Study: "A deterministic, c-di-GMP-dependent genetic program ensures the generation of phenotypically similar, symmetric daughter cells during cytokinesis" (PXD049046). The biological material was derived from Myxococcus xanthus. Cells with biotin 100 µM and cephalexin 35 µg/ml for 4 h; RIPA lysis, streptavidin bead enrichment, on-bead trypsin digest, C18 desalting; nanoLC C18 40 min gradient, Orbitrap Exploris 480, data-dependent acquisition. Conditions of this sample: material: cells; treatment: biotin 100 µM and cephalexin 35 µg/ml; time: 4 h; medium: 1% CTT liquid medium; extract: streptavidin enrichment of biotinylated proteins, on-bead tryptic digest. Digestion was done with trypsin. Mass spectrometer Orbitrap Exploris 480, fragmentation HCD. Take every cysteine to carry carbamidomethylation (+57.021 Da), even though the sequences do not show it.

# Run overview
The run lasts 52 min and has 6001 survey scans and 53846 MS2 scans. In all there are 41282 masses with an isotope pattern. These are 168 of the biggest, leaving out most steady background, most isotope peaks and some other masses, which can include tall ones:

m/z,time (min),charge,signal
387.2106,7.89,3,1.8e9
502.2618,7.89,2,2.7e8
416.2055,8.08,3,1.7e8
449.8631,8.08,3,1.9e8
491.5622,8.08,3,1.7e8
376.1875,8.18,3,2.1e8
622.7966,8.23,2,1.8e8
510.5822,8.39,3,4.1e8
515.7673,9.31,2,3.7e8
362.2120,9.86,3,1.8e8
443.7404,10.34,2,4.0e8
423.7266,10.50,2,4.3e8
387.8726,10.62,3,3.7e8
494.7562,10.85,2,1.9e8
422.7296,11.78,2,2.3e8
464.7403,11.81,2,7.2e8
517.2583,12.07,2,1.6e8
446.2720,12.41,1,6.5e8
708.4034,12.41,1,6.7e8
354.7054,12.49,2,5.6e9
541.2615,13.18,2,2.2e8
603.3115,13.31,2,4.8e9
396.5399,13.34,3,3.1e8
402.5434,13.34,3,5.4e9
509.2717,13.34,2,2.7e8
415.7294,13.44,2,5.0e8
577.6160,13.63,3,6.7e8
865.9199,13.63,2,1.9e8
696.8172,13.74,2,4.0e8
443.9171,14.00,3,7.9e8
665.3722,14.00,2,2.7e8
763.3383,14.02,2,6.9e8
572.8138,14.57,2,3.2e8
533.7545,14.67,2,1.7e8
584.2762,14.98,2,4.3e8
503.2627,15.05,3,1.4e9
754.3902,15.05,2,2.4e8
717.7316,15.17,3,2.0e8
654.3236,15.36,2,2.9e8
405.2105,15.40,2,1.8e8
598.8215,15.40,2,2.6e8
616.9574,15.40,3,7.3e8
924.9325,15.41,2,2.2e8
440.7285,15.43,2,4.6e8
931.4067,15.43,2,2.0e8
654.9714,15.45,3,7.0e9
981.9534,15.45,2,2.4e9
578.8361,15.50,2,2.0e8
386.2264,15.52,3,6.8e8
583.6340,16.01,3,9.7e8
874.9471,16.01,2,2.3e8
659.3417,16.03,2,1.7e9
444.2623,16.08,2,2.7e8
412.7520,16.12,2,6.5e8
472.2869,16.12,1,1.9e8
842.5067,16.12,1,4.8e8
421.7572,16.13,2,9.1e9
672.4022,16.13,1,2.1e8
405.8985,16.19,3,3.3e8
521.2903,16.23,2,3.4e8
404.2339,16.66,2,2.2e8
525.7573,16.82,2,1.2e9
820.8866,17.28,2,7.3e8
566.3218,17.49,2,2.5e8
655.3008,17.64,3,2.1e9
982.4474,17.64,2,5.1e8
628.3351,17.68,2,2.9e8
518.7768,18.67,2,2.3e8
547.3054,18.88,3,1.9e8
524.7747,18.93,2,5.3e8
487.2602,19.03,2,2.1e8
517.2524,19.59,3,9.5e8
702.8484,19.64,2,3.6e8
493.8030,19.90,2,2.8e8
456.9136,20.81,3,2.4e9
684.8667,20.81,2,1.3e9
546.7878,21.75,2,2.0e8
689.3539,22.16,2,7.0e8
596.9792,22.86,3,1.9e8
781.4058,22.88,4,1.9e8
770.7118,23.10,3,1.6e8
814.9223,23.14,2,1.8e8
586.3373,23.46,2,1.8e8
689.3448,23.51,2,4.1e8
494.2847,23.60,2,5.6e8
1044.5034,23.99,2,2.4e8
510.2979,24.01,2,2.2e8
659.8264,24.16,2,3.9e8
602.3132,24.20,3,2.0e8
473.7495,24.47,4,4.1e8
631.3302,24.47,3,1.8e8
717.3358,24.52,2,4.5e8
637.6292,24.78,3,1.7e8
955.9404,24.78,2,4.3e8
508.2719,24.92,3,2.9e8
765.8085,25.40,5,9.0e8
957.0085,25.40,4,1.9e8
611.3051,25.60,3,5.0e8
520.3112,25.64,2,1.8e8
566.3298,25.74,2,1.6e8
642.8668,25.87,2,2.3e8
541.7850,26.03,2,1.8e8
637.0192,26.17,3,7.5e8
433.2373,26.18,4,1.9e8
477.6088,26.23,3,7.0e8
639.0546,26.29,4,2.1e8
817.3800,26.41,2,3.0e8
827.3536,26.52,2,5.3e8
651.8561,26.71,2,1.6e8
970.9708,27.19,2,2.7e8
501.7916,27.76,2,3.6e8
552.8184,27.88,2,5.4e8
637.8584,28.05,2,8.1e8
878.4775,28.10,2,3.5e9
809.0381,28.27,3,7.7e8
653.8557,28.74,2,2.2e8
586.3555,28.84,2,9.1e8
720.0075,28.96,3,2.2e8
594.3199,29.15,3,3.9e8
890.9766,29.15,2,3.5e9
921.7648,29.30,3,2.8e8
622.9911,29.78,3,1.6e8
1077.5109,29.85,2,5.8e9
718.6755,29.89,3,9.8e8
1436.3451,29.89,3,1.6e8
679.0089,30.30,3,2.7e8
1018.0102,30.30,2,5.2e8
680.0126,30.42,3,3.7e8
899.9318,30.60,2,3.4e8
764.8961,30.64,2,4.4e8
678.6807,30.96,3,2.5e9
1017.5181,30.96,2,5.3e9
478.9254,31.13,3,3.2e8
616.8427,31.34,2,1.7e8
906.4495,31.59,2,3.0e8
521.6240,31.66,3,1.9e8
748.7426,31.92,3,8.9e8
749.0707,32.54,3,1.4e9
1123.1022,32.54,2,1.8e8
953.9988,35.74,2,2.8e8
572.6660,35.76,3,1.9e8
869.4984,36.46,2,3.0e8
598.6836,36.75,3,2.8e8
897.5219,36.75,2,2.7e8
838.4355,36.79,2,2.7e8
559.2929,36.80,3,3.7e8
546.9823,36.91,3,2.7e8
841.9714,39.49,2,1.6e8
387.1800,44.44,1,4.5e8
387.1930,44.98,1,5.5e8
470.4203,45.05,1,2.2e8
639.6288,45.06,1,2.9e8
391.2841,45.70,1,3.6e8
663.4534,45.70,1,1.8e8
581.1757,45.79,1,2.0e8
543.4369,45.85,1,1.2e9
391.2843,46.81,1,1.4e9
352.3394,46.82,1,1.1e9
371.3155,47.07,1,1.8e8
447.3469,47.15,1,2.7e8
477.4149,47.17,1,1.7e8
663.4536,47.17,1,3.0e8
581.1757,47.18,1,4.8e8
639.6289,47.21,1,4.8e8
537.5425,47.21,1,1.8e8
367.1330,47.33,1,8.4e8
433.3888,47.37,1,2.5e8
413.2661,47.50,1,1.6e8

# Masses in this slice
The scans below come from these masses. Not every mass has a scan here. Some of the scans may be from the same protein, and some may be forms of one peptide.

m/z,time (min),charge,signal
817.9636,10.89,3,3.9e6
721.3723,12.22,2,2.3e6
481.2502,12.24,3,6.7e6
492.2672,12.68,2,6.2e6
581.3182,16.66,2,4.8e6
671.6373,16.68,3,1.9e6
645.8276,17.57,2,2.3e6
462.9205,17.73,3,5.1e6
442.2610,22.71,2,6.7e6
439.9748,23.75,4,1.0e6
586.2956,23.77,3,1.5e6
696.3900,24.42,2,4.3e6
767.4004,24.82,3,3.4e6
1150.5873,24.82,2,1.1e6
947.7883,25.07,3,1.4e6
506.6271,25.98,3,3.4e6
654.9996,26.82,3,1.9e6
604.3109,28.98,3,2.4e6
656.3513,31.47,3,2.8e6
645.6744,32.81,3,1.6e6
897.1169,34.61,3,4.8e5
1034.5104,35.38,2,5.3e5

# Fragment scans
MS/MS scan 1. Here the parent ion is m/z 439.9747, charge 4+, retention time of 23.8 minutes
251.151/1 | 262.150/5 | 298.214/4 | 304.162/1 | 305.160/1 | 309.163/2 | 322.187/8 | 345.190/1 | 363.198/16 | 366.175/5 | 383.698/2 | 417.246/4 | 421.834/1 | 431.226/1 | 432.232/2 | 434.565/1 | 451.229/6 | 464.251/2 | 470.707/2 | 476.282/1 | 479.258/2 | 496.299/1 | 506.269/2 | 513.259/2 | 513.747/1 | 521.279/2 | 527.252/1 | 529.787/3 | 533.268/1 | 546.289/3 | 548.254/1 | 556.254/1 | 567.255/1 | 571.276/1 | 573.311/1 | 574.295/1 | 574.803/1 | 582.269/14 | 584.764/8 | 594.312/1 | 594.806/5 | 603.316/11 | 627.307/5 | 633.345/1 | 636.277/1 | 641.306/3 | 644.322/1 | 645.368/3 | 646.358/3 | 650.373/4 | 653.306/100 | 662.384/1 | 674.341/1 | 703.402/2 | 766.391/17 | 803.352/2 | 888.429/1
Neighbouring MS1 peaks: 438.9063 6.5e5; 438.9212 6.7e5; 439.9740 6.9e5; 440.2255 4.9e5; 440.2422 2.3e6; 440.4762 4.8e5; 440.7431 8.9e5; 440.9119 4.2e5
Assigned peaks: y2 (262.150), y3-H2O (345.190), y3 (363.198), b3 (366.175), y9++ (464.251), y4 (476.282), b4 (479.258), b10++ (556.254), y11++ (574.295), b11++ (584.764), b12++ (641.306), y7 (703.402)
Sequence: DIHLMGYSHGGLITSR (near certain)
Source protein: DUF676 domain-containing protein (MXAN_3283, Q1D791)
Likely also present: LFRVEQELER (3+, m/z 440.24): y2 (304.162), y3 (417.246), y4 (546.289), b5 (645.368), y5 (674.341)

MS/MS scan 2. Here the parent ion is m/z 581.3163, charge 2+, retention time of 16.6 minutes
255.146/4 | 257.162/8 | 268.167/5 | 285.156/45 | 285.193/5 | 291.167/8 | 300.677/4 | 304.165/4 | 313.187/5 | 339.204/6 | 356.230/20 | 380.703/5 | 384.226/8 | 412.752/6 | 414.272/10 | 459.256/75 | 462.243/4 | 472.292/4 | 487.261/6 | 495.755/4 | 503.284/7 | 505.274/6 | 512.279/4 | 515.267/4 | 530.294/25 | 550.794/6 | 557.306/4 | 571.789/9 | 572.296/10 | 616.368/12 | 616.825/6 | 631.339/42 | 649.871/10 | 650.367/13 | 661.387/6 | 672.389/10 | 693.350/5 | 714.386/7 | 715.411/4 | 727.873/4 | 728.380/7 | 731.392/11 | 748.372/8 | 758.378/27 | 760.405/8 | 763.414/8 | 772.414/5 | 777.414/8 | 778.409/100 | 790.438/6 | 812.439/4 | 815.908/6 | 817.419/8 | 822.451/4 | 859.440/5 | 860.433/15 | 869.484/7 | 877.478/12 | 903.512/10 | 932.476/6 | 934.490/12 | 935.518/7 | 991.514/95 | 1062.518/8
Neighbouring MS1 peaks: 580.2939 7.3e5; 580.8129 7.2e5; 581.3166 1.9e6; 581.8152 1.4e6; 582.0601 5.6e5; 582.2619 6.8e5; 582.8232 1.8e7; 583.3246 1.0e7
Assigned peaks: a4 (257.162), b4 (285.156), y3 (291.167), int GVF (304.165), int VGGV (313.187), a5 (356.230), y8-H2O++ (380.703), b5 (384.226), y5 (459.256), y11-H2O++ (487.261), y6-H2O (512.279), y6 (530.294), y7 (631.339), y8-H2O (760.405), y8 (778.409), y9 (877.478), y10 (934.490), y11 (991.514)
Sequence: AVGGVFTAPAGSK (near certain)
Source protein: DUF676 domain-containing protein (MXAN_3283, Q1D791)

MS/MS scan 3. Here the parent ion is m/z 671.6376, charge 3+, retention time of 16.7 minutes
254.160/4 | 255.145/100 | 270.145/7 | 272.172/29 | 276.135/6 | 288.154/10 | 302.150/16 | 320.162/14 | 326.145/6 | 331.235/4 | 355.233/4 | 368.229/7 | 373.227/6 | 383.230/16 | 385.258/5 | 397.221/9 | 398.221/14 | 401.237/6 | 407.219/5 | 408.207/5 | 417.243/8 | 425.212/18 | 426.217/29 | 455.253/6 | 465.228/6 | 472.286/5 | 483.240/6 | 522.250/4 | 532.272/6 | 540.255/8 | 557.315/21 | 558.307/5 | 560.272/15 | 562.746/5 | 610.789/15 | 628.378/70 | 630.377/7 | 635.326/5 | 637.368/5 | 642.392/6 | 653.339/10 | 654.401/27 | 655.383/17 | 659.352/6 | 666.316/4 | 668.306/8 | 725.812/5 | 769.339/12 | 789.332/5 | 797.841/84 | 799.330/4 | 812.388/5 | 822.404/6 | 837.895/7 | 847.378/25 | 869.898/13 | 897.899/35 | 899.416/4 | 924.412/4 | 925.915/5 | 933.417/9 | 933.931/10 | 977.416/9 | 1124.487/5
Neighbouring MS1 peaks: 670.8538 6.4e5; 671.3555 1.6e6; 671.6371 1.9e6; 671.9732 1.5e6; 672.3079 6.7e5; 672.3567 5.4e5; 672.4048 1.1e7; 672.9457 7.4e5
Assigned peaks: b3-H2O (302.150), b3 (320.162), y3 (417.243), y4 (532.272), y10++ (610.789), y11++ (668.306), y12++ (725.812), y13++ (769.339), y14-NH3++ (789.332), y14++ (797.841), y15++ (847.378), y16++ (897.899), y17-H2O++ (924.412), y17++ (933.417)
Sequence: FATVGSDDQGMRTDDLER (near certain)
Source protein: Aminotransferase (BHS09_00990, A0AAE6FUU5)

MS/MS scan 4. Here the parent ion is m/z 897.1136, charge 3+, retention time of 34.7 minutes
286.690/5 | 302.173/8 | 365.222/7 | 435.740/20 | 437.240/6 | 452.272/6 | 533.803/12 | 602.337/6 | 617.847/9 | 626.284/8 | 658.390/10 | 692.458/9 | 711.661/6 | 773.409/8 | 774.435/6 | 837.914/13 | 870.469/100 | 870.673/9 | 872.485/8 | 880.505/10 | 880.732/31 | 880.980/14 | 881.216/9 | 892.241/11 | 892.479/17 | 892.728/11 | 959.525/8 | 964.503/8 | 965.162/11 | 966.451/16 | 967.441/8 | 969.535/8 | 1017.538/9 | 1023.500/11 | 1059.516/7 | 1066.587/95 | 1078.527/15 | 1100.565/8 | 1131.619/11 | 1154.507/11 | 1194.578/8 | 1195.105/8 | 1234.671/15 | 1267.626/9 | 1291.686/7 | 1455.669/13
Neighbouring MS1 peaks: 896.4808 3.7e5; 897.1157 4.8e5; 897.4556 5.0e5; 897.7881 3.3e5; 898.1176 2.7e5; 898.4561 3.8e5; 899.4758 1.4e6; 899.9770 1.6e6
Assigned peaks: b3 (302.173), y8++ (435.740), int PPEL (437.240), y10++ (533.803), y12++ (617.847), y6 (658.390), y7 (773.409), y8 (870.469), y9 (969.535), y10 (1066.587), y23++ (1194.578), y12 (1234.671), b12 (1267.626), y13 (1291.686), b14 (1455.669)
Sequence: SLTPPELLDDADMGPAPVPDVALAER (very likely)
Source protein: ABC transporter, periplasmic substrate-binding protein (MXAN_6456, Q1CYE4)

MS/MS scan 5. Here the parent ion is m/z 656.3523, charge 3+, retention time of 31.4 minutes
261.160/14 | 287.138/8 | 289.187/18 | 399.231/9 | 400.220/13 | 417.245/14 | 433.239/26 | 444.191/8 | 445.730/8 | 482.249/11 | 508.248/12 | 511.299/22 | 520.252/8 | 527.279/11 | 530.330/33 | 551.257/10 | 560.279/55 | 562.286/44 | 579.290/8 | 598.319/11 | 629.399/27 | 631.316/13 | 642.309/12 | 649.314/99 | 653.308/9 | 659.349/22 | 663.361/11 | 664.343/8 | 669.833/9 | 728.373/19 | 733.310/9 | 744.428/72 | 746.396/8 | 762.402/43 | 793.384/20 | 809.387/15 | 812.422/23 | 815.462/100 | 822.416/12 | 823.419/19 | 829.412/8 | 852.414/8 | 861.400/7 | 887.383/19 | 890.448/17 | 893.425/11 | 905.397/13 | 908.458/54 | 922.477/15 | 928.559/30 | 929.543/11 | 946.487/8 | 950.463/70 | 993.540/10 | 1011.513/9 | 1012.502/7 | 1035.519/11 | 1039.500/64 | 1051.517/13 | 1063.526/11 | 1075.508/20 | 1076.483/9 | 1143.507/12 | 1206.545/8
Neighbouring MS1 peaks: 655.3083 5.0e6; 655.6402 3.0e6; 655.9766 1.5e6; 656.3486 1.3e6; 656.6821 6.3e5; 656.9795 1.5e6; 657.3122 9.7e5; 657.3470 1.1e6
Assigned peaks: int NAT (287.138), y3 (289.187), y8-H2O++ (399.231), y4-NH3 (400.220), y4 (417.245), b10-H2O++ (445.730), b11++ (520.252), y5 (530.330), y6 (629.399), b7 (663.361), b14++ (669.833), y7 (744.428), b8-H2O (746.396), y8 (815.462), b10-H2O (890.448), b10 (908.458), b11 (1039.500)
Sequence: AIGVHNATSGMIADVIQAAK (toss-up); else AIGVHNATSGMLADVIQAAK (toss-up)
Source protein: DUF676 domain-containing protein (MXAN_3283, Q1D791)
Likely also present: ALGMEACATLGMLSESQAK (3+, m/z 656.65): y4 (433.239), y5 (562.286), y6 (649.314), y7 (762.402), y9 (950.463)

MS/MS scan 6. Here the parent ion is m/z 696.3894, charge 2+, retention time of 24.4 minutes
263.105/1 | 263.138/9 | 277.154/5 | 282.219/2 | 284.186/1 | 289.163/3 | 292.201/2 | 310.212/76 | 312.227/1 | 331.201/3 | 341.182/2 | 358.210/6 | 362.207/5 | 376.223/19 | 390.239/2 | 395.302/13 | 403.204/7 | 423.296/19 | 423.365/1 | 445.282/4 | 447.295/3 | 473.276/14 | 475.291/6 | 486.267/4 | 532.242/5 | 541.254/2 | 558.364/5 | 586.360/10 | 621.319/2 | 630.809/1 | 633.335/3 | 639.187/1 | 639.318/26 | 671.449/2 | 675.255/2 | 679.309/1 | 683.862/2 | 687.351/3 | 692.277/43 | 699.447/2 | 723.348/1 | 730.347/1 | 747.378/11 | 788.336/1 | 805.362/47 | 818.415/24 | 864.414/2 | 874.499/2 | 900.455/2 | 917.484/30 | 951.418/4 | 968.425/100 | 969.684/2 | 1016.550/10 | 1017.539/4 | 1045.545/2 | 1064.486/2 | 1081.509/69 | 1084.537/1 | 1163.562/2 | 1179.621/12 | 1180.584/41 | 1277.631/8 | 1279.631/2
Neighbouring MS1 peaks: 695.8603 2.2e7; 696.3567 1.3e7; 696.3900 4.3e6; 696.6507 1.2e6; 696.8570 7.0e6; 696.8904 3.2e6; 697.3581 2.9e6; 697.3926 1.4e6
Assigned peaks: y3-NH3 (341.182), y3 (358.210), b3 (376.223), a4 (447.295), b4 (475.291), y4 (486.267), y5 (633.335), y6-NH3 (730.347), y6 (747.378), y7 (818.415), y8-NH3 (900.455), y8 (917.484), y9 (1016.550), b9-NH3 (1017.539), y10 (1179.621)
Sequence: LVYVVANFQNPK (near certain)
Source protein: Aminotransferase (BHS09_00990, A0AAE6FUU5)
Likely also present: LPVIYICENNR (2+, m/z 695.86): y2 (289.163), b3 (310.212), y3 (403.204), b4 (423.296), b5 (586.360), y5 (692.277), b6 (699.447), y6 (805.362), y7 (968.425), y8 (1081.509), y9 (1180.584), y10 (1277.631)

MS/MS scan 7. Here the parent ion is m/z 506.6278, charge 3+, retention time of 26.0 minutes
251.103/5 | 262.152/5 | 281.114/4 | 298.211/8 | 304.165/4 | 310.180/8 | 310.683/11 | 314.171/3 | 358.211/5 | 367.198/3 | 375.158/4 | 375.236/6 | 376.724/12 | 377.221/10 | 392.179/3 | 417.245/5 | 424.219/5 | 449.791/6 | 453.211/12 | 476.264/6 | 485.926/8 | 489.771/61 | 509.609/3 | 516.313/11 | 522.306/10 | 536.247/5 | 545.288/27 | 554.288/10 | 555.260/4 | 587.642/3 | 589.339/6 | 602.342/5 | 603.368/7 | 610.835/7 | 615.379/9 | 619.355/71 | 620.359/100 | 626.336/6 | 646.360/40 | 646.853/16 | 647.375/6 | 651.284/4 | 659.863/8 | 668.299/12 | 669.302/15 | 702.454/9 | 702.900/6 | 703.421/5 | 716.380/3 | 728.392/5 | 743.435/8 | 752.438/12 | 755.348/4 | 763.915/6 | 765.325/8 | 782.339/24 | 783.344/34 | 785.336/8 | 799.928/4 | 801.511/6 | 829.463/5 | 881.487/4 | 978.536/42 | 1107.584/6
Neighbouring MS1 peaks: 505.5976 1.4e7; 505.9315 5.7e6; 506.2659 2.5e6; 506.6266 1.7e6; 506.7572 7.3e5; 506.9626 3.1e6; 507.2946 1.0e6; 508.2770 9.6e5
Assigned peaks: b3 (298.211), y2 (304.165), int ALE (314.171), y6++ (376.724), y3 (417.245), y8++ (489.771), y4 (516.313), y9-H2O++ (545.288), y9++ (554.288), y10++ (610.835), y5 (615.379), y11++ (646.360), y12++ (702.900), y6 (752.438), y7 (881.487), y8 (978.536), y9 (1107.584)
Sequence: LLALEPEHVVLER (near certain)
Source protein: ABC transporter, periplasmic substrate-binding protein (MXAN_6456, Q1CYE4)
Likely also present: HSLDTNNIPFLSR (3+, m/z 505.26): y2 (262.152), y3 (375.236), b4 (453.211), y4 (522.306), y5 (619.355), b6 (668.299), b7 (782.339)

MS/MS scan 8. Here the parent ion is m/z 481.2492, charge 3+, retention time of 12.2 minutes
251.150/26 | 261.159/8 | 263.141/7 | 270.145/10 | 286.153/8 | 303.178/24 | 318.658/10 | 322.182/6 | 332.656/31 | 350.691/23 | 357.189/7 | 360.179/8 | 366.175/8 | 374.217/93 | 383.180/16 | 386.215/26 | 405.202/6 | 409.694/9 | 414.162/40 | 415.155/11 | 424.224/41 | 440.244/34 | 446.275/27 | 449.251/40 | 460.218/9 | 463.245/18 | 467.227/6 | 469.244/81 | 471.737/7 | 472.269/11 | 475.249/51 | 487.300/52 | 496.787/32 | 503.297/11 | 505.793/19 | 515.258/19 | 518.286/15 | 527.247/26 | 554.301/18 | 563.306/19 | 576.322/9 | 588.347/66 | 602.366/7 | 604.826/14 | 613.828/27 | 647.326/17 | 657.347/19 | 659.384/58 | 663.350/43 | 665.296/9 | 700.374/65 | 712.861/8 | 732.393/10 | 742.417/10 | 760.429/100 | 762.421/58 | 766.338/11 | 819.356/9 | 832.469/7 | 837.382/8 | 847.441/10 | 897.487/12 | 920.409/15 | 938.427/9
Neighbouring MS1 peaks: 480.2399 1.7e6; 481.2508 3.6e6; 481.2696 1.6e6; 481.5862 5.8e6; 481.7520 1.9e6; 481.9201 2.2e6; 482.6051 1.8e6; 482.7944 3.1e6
Assigned peaks: int LH (251.150), y2-NH3 (286.153), y2 (303.178), b6-H2O++ (332.656), y3-NH3 (357.189), int DLH (366.175), y3 (374.217), b7-H2O++ (383.180), b4-H2O (414.162), y8-H2O++ (440.244), y8++ (449.251), int TDLH (467.227), p-H2O+++ (475.249), y4 (487.300), y9-H2O++ (496.787), y9++ (505.793), b5-H2O (527.247), y10-H2O++ (554.301), y10++ (563.306), y5 (588.347), y11-H2O++ (604.826), y11++ (613.828), y12++ (657.347), y6 (659.384), b6-NH3 (665.296), y7-H2O (742.417), y7 (760.429), b7-NH3 (766.338), b8-NH3 (837.382), y8 (897.487), b9-NH3 (938.427)
Sequence: QSTDLHTATLAQR (near certain)
Source protein: Aminotransferase (BHS09_00990, A0AAE6FUU5)
Likely also present: LFGKEPNR (2+, m/z 480.77): b2 (261.159), y3 (386.215), b4 (446.275), y4 (515.258), y6 (700.374), y7 (847.441)

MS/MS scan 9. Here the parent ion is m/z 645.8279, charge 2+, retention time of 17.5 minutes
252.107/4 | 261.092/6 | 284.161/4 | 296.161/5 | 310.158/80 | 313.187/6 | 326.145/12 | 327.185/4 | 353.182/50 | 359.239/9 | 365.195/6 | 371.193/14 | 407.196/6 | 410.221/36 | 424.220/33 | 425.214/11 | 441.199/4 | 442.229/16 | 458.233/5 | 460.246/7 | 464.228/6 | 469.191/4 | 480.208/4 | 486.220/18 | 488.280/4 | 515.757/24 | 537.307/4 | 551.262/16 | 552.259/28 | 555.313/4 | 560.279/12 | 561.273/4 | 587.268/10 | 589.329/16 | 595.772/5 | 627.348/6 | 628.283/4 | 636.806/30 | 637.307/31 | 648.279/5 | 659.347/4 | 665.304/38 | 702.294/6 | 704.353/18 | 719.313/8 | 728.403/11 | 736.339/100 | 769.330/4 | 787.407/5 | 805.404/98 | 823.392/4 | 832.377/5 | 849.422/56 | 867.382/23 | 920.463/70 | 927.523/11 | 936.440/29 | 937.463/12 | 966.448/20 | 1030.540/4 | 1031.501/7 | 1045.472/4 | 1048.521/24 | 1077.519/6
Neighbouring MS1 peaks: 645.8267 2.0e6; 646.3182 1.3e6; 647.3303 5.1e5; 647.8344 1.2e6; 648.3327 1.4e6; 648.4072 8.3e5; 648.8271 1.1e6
Assigned peaks: int LQA (313.187), b3-H2O (353.182), b3 (371.193), b4-H2O (424.220), y8++ (425.214), b4 (442.229), y4 (464.228), y10-H2O++ (515.757), b5-H2O (537.307), y5 (551.262), b5 (555.313), y6-NH3 (648.279), y6 (665.304), y7-NH3 (719.313), y7 (736.339), y8 (849.422), y9 (920.463), y10-NH3 (1031.501), y10 (1048.521)
Sequence: ELQALANSTGMR (near certain)
Source protein: DUF676 domain-containing protein (MXAN_3283, Q1D791)

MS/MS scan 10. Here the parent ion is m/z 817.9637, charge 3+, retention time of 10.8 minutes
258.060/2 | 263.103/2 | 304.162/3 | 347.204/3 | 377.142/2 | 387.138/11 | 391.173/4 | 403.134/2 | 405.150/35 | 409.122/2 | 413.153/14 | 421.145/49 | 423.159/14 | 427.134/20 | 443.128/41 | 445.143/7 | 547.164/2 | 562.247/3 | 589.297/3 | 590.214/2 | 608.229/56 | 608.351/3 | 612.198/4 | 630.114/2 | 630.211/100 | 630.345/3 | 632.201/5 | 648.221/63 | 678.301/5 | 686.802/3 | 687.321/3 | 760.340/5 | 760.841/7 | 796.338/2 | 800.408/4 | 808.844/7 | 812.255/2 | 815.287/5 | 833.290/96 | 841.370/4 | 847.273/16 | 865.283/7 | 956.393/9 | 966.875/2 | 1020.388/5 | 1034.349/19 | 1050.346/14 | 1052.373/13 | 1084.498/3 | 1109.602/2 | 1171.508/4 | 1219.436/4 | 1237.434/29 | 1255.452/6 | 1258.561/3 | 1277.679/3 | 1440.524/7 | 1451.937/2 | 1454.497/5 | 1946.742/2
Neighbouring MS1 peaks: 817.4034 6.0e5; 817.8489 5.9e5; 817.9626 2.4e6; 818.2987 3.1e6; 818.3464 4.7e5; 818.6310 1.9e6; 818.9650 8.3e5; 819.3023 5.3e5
Assigned peaks: no assignments
Sequence: not identified

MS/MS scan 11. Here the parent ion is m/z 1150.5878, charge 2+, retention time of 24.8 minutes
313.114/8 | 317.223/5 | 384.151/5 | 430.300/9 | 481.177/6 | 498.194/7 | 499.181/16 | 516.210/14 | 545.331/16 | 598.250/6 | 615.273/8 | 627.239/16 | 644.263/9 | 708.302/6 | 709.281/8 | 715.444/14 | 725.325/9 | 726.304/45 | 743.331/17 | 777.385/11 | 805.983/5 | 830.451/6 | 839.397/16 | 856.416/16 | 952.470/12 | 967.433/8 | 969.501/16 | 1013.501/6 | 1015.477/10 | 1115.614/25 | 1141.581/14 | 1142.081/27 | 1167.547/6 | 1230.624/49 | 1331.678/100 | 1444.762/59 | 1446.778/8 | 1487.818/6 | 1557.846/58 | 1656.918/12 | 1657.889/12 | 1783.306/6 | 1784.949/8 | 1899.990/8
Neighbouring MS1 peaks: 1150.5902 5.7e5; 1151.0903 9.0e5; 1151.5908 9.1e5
Assigned peaks: b3-NH3 (313.114), y3 (317.223), b4-NH3 (384.151), y4 (430.300), b5-H2O (498.194), b5-NH3 (499.181), b5 (516.210), y5 (545.331), b6-NH3 (627.239), b6 (644.263), y7 (715.444), b7-H2O (725.325), b7-NH3 (726.304), b7 (743.331), b8-NH3 (839.397), b8 (856.416), b9-NH3 (952.470), b9 (969.501), y11 (1115.614), p-H2O++ (1141.581), p-NH3++ (1142.081), b11-H2O (1167.547), y12 (1230.624), y13 (1331.678), y14 (1444.762), y15 (1557.846), y16 (1656.918), y17 (1784.949), y18 (1899.990)
Sequence: QSNADQVLITN[+0.9840]GSQQGIDLVAK (near certain)
Source protein: Aminotransferase (BHS09_00990, A0AAE6FUU5)

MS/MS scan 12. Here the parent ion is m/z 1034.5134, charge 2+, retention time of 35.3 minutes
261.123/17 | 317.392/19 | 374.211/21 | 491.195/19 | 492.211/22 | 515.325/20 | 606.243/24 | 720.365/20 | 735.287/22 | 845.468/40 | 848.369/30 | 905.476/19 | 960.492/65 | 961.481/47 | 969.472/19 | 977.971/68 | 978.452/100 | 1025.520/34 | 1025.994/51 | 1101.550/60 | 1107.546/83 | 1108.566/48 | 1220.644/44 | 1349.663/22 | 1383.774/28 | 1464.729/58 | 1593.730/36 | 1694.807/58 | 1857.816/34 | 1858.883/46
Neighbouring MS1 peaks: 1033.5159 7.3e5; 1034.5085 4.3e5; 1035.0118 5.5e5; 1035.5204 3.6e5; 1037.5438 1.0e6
Assigned peaks: int PY (261.123), b3 (374.211), y4 (515.325), int PYTED (606.243), int PYTEDE (735.287), y7 (845.468), b7 (848.369), y8 (960.492), y16++ (977.971), p-H2O++ (1025.520), p-NH3++ (1025.994), y9 (1107.546), y10 (1220.644), y11 (1349.663), y12 (1464.729), y13 (1593.730), y14 (1694.807)
Sequence: IPYTEDELFDACVNLLR (very likely)
Source protein: Branched-chain-amino-acid aminotransferase (ilvE, A0AAE6KSD9)

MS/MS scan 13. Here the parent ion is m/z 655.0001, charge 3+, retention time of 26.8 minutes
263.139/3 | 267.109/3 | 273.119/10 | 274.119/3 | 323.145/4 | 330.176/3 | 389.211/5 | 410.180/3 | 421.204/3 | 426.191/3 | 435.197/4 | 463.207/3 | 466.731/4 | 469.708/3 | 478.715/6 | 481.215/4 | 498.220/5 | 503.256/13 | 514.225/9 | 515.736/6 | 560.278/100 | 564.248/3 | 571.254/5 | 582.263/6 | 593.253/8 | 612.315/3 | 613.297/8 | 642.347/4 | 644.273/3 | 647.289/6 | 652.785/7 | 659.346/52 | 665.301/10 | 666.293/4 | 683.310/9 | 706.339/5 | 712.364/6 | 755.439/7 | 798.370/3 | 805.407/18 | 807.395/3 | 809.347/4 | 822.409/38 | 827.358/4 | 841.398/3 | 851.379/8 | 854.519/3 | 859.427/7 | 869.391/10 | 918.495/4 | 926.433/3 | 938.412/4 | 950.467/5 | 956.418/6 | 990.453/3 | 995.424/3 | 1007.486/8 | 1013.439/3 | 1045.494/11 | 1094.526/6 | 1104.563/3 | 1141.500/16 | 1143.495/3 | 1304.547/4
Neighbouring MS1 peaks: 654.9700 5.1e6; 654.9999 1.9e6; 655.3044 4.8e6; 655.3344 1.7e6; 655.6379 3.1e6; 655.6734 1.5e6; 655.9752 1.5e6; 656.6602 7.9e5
Assigned peaks: y4 (514.225), y5 (613.297), b6 (642.347), y6 (712.364), b7 (805.407), y7 (859.427), b8 (918.495), y9 (1045.494), b10 (1104.563)
Sequence: VLKDEGYIGEFVVHEQT (very likely)
Source protein: Small ribosomal subunit protein uS8 (rpsH, Q1D761)

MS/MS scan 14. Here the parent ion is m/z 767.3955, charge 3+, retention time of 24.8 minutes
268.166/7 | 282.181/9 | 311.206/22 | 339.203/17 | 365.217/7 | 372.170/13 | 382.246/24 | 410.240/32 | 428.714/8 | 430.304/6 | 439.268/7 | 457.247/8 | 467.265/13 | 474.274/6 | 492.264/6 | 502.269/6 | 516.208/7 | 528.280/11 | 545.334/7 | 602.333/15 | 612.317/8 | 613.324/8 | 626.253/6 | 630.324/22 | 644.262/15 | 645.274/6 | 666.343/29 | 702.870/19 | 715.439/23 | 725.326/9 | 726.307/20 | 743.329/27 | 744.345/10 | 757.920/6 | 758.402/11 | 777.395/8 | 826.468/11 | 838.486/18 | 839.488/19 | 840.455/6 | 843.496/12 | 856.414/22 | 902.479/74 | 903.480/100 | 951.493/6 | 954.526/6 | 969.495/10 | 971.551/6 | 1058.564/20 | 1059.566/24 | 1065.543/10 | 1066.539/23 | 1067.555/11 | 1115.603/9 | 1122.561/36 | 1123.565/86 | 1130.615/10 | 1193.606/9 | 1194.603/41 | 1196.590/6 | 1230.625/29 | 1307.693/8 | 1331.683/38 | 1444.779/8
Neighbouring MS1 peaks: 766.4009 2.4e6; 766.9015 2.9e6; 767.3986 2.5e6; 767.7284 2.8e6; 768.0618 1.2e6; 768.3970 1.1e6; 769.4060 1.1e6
Same neutral mass as scan 11, in a different charge state and at about the same time. Shared peaks include scan 11's b9, y4, y5, y7, y11, y12, y13 and y14.
Assigned peaks: y4 (430.304), b5 (516.208), y5 (545.334), b6-H2O (626.253), b6 (644.262), y13++ (666.343), y7 (715.439), b7-H2O (725.326), b7-NH3 (726.307), b7 (743.329), y8-NH3 (826.468), y8 (843.496), b8 (856.414), b9-H2O (951.493), y9-NH3 (954.526), b9 (969.495), y9 (971.551), y10 (1058.564), y10 iso1 (1059.566), y11 (1115.603), y12 (1230.625), y13 (1331.683), y14 (1444.779)
Sequence: QSNADQVLITN[+0.9840]GSQQGIDLVAK (very likely)
Source protein: Aminotransferase (BHS09_00990, A0AAE6FUU5)

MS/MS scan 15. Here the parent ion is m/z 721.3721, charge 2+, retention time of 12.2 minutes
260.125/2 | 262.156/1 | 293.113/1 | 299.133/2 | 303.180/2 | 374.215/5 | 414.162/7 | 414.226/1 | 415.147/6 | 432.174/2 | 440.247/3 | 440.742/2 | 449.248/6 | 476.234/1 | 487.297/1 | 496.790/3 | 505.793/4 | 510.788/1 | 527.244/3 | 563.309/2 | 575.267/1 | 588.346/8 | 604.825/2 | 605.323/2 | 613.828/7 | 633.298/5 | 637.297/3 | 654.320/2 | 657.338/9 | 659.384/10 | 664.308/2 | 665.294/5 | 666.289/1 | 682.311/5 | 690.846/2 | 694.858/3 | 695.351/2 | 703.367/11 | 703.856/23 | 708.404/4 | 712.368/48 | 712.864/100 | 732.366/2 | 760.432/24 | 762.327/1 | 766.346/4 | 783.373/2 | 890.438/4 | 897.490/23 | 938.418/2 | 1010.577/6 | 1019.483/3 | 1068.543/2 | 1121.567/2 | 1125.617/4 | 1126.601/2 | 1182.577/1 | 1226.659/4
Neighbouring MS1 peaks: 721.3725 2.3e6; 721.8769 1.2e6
The same neutral mass as scan 8, at another charge and at about the same time. Shared peaks include scan 8's y6, y7, y8, y8++, y9++, y10++, y11++ and y12++.
Assigned peaks: b3-H2O (299.133), y2 (303.180), y3 (374.215), b4-H2O (414.162), b4-NH3 (415.147), b4 (432.174), y8-H2O++ (440.247), y8-NH3++ (440.742), y8++ (449.248), y4 (487.297), y9-H2O++ (496.790), y9++ (505.793), b5-H2O (527.244), y10++ (563.309), y5 (588.346), y11-H2O++ (604.825), y11-NH3++ (605.323), y11++ (613.828), a6 (654.320), y12++ (657.338), y6 (659.384), b6-H2O (664.308), b6-NH3 (665.294), b6 (682.311), p-H2O++ (712.368), p-NH3++ (712.864), y7 (760.432), b7-NH3 (766.346), b7 (783.373), y8 (897.490), b9-NH3 (938.418), y9 (1010.577), b10 (1068.543), b11-H2O (1121.567), y10 (1125.617), y11 (1226.659)
Sequence: QSTDLHTATLAQR (near certain)
Source protein: Aminotransferase (BHS09_00990, A0AAE6FUU5)

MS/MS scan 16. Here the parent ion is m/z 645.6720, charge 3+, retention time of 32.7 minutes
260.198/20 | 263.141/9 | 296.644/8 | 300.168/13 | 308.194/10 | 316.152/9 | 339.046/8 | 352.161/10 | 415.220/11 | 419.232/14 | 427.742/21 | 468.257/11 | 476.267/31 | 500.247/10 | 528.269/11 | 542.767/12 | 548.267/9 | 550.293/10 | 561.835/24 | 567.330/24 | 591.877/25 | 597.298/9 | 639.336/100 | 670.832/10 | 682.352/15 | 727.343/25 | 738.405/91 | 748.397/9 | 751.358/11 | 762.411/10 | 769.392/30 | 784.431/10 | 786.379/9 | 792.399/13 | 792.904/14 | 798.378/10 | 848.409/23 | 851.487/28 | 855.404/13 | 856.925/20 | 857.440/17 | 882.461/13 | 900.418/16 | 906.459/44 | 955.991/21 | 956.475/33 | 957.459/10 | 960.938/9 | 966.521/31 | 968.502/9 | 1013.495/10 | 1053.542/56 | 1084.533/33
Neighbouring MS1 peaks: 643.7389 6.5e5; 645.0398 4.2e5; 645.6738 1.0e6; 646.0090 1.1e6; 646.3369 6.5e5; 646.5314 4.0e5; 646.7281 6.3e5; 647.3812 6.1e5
Assigned peaks: y2 (260.198), int VY (263.141), b3 (300.168), int DSL (316.152), int VDSL (415.220), b5 (468.257), y4 (476.267), b11++ (542.767), b6-NH3 (550.293), b6 (567.330), y5 (639.336), b7 (682.352), y6 (738.405), b8 (769.392), y7 (851.487), b9 (882.461), y8 (966.521), y9 (1053.542), b11 (1084.533)
Sequence: GKNPAVDSLSDIVYSELK (near certain)
Source protein: DUF676 domain-containing protein (MXAN_3283, Q1D791)

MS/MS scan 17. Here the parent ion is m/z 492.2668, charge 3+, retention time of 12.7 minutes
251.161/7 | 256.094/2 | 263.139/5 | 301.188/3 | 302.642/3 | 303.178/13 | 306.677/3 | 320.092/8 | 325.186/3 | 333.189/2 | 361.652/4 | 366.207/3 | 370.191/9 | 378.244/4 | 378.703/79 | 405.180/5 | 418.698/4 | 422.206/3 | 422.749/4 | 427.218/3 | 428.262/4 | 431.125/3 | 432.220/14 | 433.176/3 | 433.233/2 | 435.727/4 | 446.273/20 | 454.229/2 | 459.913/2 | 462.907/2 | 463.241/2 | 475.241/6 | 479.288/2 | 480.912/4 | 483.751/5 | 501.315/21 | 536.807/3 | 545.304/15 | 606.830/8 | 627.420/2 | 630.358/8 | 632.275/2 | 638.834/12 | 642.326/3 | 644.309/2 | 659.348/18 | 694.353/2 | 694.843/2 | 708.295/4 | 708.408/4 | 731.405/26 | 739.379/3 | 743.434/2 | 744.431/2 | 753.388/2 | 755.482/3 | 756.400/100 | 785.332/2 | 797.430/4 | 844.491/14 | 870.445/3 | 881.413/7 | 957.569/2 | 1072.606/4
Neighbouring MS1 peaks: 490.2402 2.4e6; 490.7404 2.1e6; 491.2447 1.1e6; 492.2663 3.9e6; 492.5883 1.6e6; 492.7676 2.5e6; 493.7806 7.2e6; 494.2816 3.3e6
Assigned peaks: y4++ (251.161), y5-H2O++ (306.677), y6++ (366.207), y7++ (422.749), y4 (501.315), y9++ (536.807), y5 (630.358), b11-NH3++ (642.326), y6 (731.405), y7 (844.491), y9 (1072.606)
Sequence: MRDLDITEVARR (long shot)
Source protein: Helix-turn-helix domain-containing protein (HNV28_22340, A0A7Y4IKL6), if the peptide is right

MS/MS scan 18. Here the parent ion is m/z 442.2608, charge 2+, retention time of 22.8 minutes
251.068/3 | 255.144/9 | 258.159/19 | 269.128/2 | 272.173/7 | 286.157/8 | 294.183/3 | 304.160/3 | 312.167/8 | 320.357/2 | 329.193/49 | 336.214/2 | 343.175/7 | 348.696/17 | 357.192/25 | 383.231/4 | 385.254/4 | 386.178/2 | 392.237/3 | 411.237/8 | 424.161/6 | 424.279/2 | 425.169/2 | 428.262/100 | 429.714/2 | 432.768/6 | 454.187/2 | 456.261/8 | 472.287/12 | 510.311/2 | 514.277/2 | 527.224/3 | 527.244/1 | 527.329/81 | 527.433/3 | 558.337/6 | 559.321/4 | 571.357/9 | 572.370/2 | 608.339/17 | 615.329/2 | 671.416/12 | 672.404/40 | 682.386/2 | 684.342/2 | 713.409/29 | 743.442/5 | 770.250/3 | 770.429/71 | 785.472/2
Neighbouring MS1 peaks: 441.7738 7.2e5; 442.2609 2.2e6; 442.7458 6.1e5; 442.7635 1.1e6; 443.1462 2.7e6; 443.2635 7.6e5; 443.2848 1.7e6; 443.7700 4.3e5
Assigned peaks: y2-NH3 (255.144), int WV-CO (258.159), y2 (272.173), int WV (286.157), y3-NH3 (312.167), y3 (329.193), int GWV (343.175), y6-NH3++ (348.696), b3 (357.192), y4-NH3 (411.237), y4 (428.262), b4 (456.261), y5 (527.329), y6 (713.409), y7 (770.429)
Sequence: LGWVVGPR (near certain)
Source protein: Aminotransferase (BHS09_00990, A0AAE6FUU5)

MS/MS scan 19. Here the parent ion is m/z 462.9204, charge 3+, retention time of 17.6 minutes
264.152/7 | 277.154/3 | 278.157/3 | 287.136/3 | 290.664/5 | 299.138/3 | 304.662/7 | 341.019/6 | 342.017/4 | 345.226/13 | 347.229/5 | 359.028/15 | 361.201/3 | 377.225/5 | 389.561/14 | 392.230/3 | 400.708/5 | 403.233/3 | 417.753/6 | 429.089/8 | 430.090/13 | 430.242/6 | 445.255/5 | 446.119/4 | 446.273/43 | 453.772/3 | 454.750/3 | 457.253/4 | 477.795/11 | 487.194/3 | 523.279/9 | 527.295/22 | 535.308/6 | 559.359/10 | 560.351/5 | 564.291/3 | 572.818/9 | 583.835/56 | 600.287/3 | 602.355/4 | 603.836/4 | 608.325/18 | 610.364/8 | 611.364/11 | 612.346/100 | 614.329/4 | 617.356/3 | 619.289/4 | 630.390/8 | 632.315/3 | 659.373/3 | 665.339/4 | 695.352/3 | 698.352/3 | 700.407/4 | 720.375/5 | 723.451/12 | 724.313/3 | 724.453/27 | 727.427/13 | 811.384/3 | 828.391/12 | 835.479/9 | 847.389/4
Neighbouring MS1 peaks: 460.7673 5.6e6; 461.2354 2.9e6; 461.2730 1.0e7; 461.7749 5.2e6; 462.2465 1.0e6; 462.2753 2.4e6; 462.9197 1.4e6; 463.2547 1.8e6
Assigned peaks: y3 (345.226), y11+++ (389.561), y4 (446.273), y9++ (477.795), y10++ (535.308), y5 (559.359), y11++ (583.835), y12-NH3++ (603.836), y12++ (612.346), y6 (630.390), b8-NH3 (811.384), b8 (828.391)
Sequence: YGPDRAPAITGIR (near certain)
Source protein: Small ribosomal subunit protein uS8 (rpsH, Q1D761)

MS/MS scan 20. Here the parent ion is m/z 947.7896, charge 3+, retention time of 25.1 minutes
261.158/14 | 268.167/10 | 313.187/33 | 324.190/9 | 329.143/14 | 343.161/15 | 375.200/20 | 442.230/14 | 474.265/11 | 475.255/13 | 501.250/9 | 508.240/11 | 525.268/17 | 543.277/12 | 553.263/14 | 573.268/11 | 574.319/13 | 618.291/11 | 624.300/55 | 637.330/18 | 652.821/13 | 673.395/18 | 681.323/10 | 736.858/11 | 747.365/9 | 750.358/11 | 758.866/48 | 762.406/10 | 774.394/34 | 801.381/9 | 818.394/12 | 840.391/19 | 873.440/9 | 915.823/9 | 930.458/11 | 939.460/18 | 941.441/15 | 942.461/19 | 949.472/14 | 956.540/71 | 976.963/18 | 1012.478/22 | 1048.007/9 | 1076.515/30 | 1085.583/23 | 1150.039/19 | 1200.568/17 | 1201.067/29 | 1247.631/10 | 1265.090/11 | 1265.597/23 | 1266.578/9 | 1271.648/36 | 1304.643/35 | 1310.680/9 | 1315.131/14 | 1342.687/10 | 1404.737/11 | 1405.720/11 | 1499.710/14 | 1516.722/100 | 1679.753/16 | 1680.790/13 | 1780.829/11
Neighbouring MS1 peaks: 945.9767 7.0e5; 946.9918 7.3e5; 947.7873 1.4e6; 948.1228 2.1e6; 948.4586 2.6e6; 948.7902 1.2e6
Assigned peaks: y2 (261.158), b3 (313.187), int NVE (343.161), y3 (375.200), b4 (442.230), y4 (474.265), b5-H2O (525.268), b5 (543.277), y10++ (624.300), y5 (637.330), y11++ (652.821), b7 (747.365), y13-NH3++ (750.358), y13++ (758.866), y6 (774.394), b8-NH3 (801.381), b8 (818.394), y14++ (840.391), y16++ (941.441), b10-H2O (942.461), y17++ (976.963), y18++ (1012.478), y19++ (1048.007), y20++ (1076.515), y21++ (1150.039), y22++ (1200.568), y22++ iso1 (1201.067), y10 (1247.631), y23++ (1265.090), y23++ iso1 (1265.597), y11 (1304.643), y13-NH3 (1499.710), y13 (1516.722), y14 (1679.753), y15 (1780.829)
Sequence: VNVETFGAAATTYPDGPNYVHYVNNK (near certain)
Source protein: DUF676 domain-containing protein (MXAN_3283, Q1D791)

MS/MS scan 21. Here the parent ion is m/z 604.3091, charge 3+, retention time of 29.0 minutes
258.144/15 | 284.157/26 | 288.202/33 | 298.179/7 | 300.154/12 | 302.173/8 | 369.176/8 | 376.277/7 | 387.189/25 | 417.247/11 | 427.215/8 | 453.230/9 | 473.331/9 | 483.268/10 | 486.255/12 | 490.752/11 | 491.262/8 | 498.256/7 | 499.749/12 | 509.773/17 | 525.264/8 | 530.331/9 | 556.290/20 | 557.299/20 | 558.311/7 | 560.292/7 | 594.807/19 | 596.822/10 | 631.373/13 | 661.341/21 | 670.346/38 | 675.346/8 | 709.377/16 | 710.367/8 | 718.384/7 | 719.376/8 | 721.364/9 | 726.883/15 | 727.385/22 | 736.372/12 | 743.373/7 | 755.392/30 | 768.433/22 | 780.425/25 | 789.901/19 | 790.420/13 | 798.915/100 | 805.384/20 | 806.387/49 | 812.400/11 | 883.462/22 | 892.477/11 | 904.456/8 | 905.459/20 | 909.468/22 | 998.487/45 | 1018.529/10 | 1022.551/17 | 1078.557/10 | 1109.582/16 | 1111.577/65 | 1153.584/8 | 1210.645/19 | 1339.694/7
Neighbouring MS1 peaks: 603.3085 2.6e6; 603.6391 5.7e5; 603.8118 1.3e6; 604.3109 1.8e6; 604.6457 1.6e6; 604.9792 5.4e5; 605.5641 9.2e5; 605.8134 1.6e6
Assigned peaks: int SGL (258.144), y2 (288.202), int GLE (300.154), int SGLE (387.189), y3 (417.247), y8-H2O++ (490.752), y8++ (499.749), y4 (530.331), y9++ (556.290), y10-H2O++ (596.822), y5 (631.373), y11-H2O++ (661.341), y11++ (670.346), y12-NH3++ (718.384), y12++ (726.883), y12++ iso1 (727.385), y13++ (755.392), y6 (768.433), y14-H2O++ (789.901), y14++ (798.915), y7 (883.462), y8 (998.487), y9 (1111.577), y10 (1210.645), y11 (1339.694)
Sequence: DVSGLEVLDDHTLEIR (near certain)
Source protein: ABC transporter, periplasmic substrate-binding protein (MXAN_6456, Q1CYE4)

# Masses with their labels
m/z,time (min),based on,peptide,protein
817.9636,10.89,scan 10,unassigned,-
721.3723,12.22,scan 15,QSTDLHTATLAQR,Aminotransferase (A0AAE6FUU5)
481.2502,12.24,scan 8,QSTDLHTATLAQR,Aminotransferase (A0AAE6FUU5)
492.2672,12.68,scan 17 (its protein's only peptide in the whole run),MRDLDITEVARR (only a guess),"Helix-turn-helix domain-containing protein (A0A7Y4IKL6), if the peptide is right (rests on one peptide)"
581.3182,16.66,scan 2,AVGGVFTAPAGSK,DUF676 domain-containing protein (Q1D791)
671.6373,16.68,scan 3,FATVGSDDQGMRTDDLER,Aminotransferase (A0AAE6FUU5)
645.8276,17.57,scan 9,ELQALANSTGMR,DUF676 domain-containing protein (Q1D791)
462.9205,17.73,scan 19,YGPDRAPAITGIR,rpsH
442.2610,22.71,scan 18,LGWVVGPR,Aminotransferase (A0AAE6FUU5)
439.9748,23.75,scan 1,DIHLMGYSHGGLITSR,DUF676 domain-containing protein (Q1D791)
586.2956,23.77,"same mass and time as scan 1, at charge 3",DIHLMGYSHGGLITSR,DUF676 domain-containing protein (Q1D791)
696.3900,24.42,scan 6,LVYVVANFQNPK,Aminotransferase (A0AAE6FUU5)
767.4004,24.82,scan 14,QSNADQVLITN[+0.9840]GSQQGIDLVAK,Aminotransferase (A0AAE6FUU5)
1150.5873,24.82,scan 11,QSNADQVLITN[+0.9840]GSQQGIDLVAK,Aminotransferase (A0AAE6FUU5)
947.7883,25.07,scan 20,VNVETFGAAATTYPDGPNYVHYVNNK,DUF676 domain-containing protein (Q1D791)
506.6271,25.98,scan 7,LLALEPEHVVLER,"ABC transporter, periplasmic substrate-binding protein (Q1CYE4)"
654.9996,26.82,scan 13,VLKDEGYIGEFVVHEQT,rpsH
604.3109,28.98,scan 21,DVSGLEVLDDHTLEIR,"ABC transporter, periplasmic substrate-binding protein (Q1CYE4)"
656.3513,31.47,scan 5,AIGVHNATSGMIADVIQAAK (I or L uncertain),DUF676 domain-containing protein (Q1D791)
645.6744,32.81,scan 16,GKNPAVDSLSDIVYSELK,DUF676 domain-containing protein (Q1D791)
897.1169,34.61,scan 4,SLTPPELLDDADMGPAPVPDVALAER,"ABC transporter, periplasmic substrate-binding protein (Q1CYE4)"
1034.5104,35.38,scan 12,IPYTEDELFDACVNLLR,ilvE

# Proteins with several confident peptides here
- Scans 1, 2, 5, 9, 16 and 20: 6 peptides of DUF676 domain-containing protein (MXAN_3283, Q1D791). These scans cover residues 60-72, 128-159, 165-182, 186-201 and 228-253 of its 316 residues.
- Scans 3, 6, 8, 11, 14, 15 and 18: 5 peptides of Aminotransferase (BHS09_00990, A0AAE6FUU5). These scans cover residues 101-122, 152-169, 178-189, 256-263 and 274-286 of its 406 residues.
- Scans 4, 7 and 21: 3 peptides of ABC transporter, periplasmic substrate-binding protein (MXAN_6456, Q1CYE4). These scans cover residues 680-695, 731-743 and 850-875 of its 1048 residues.
- Scans 13 and 19: 2 peptides of Small ribosomal subunit protein uS8 (rpsH, Q1D761). These scans cover residues 39-55 and 72-84 of its 138 residues.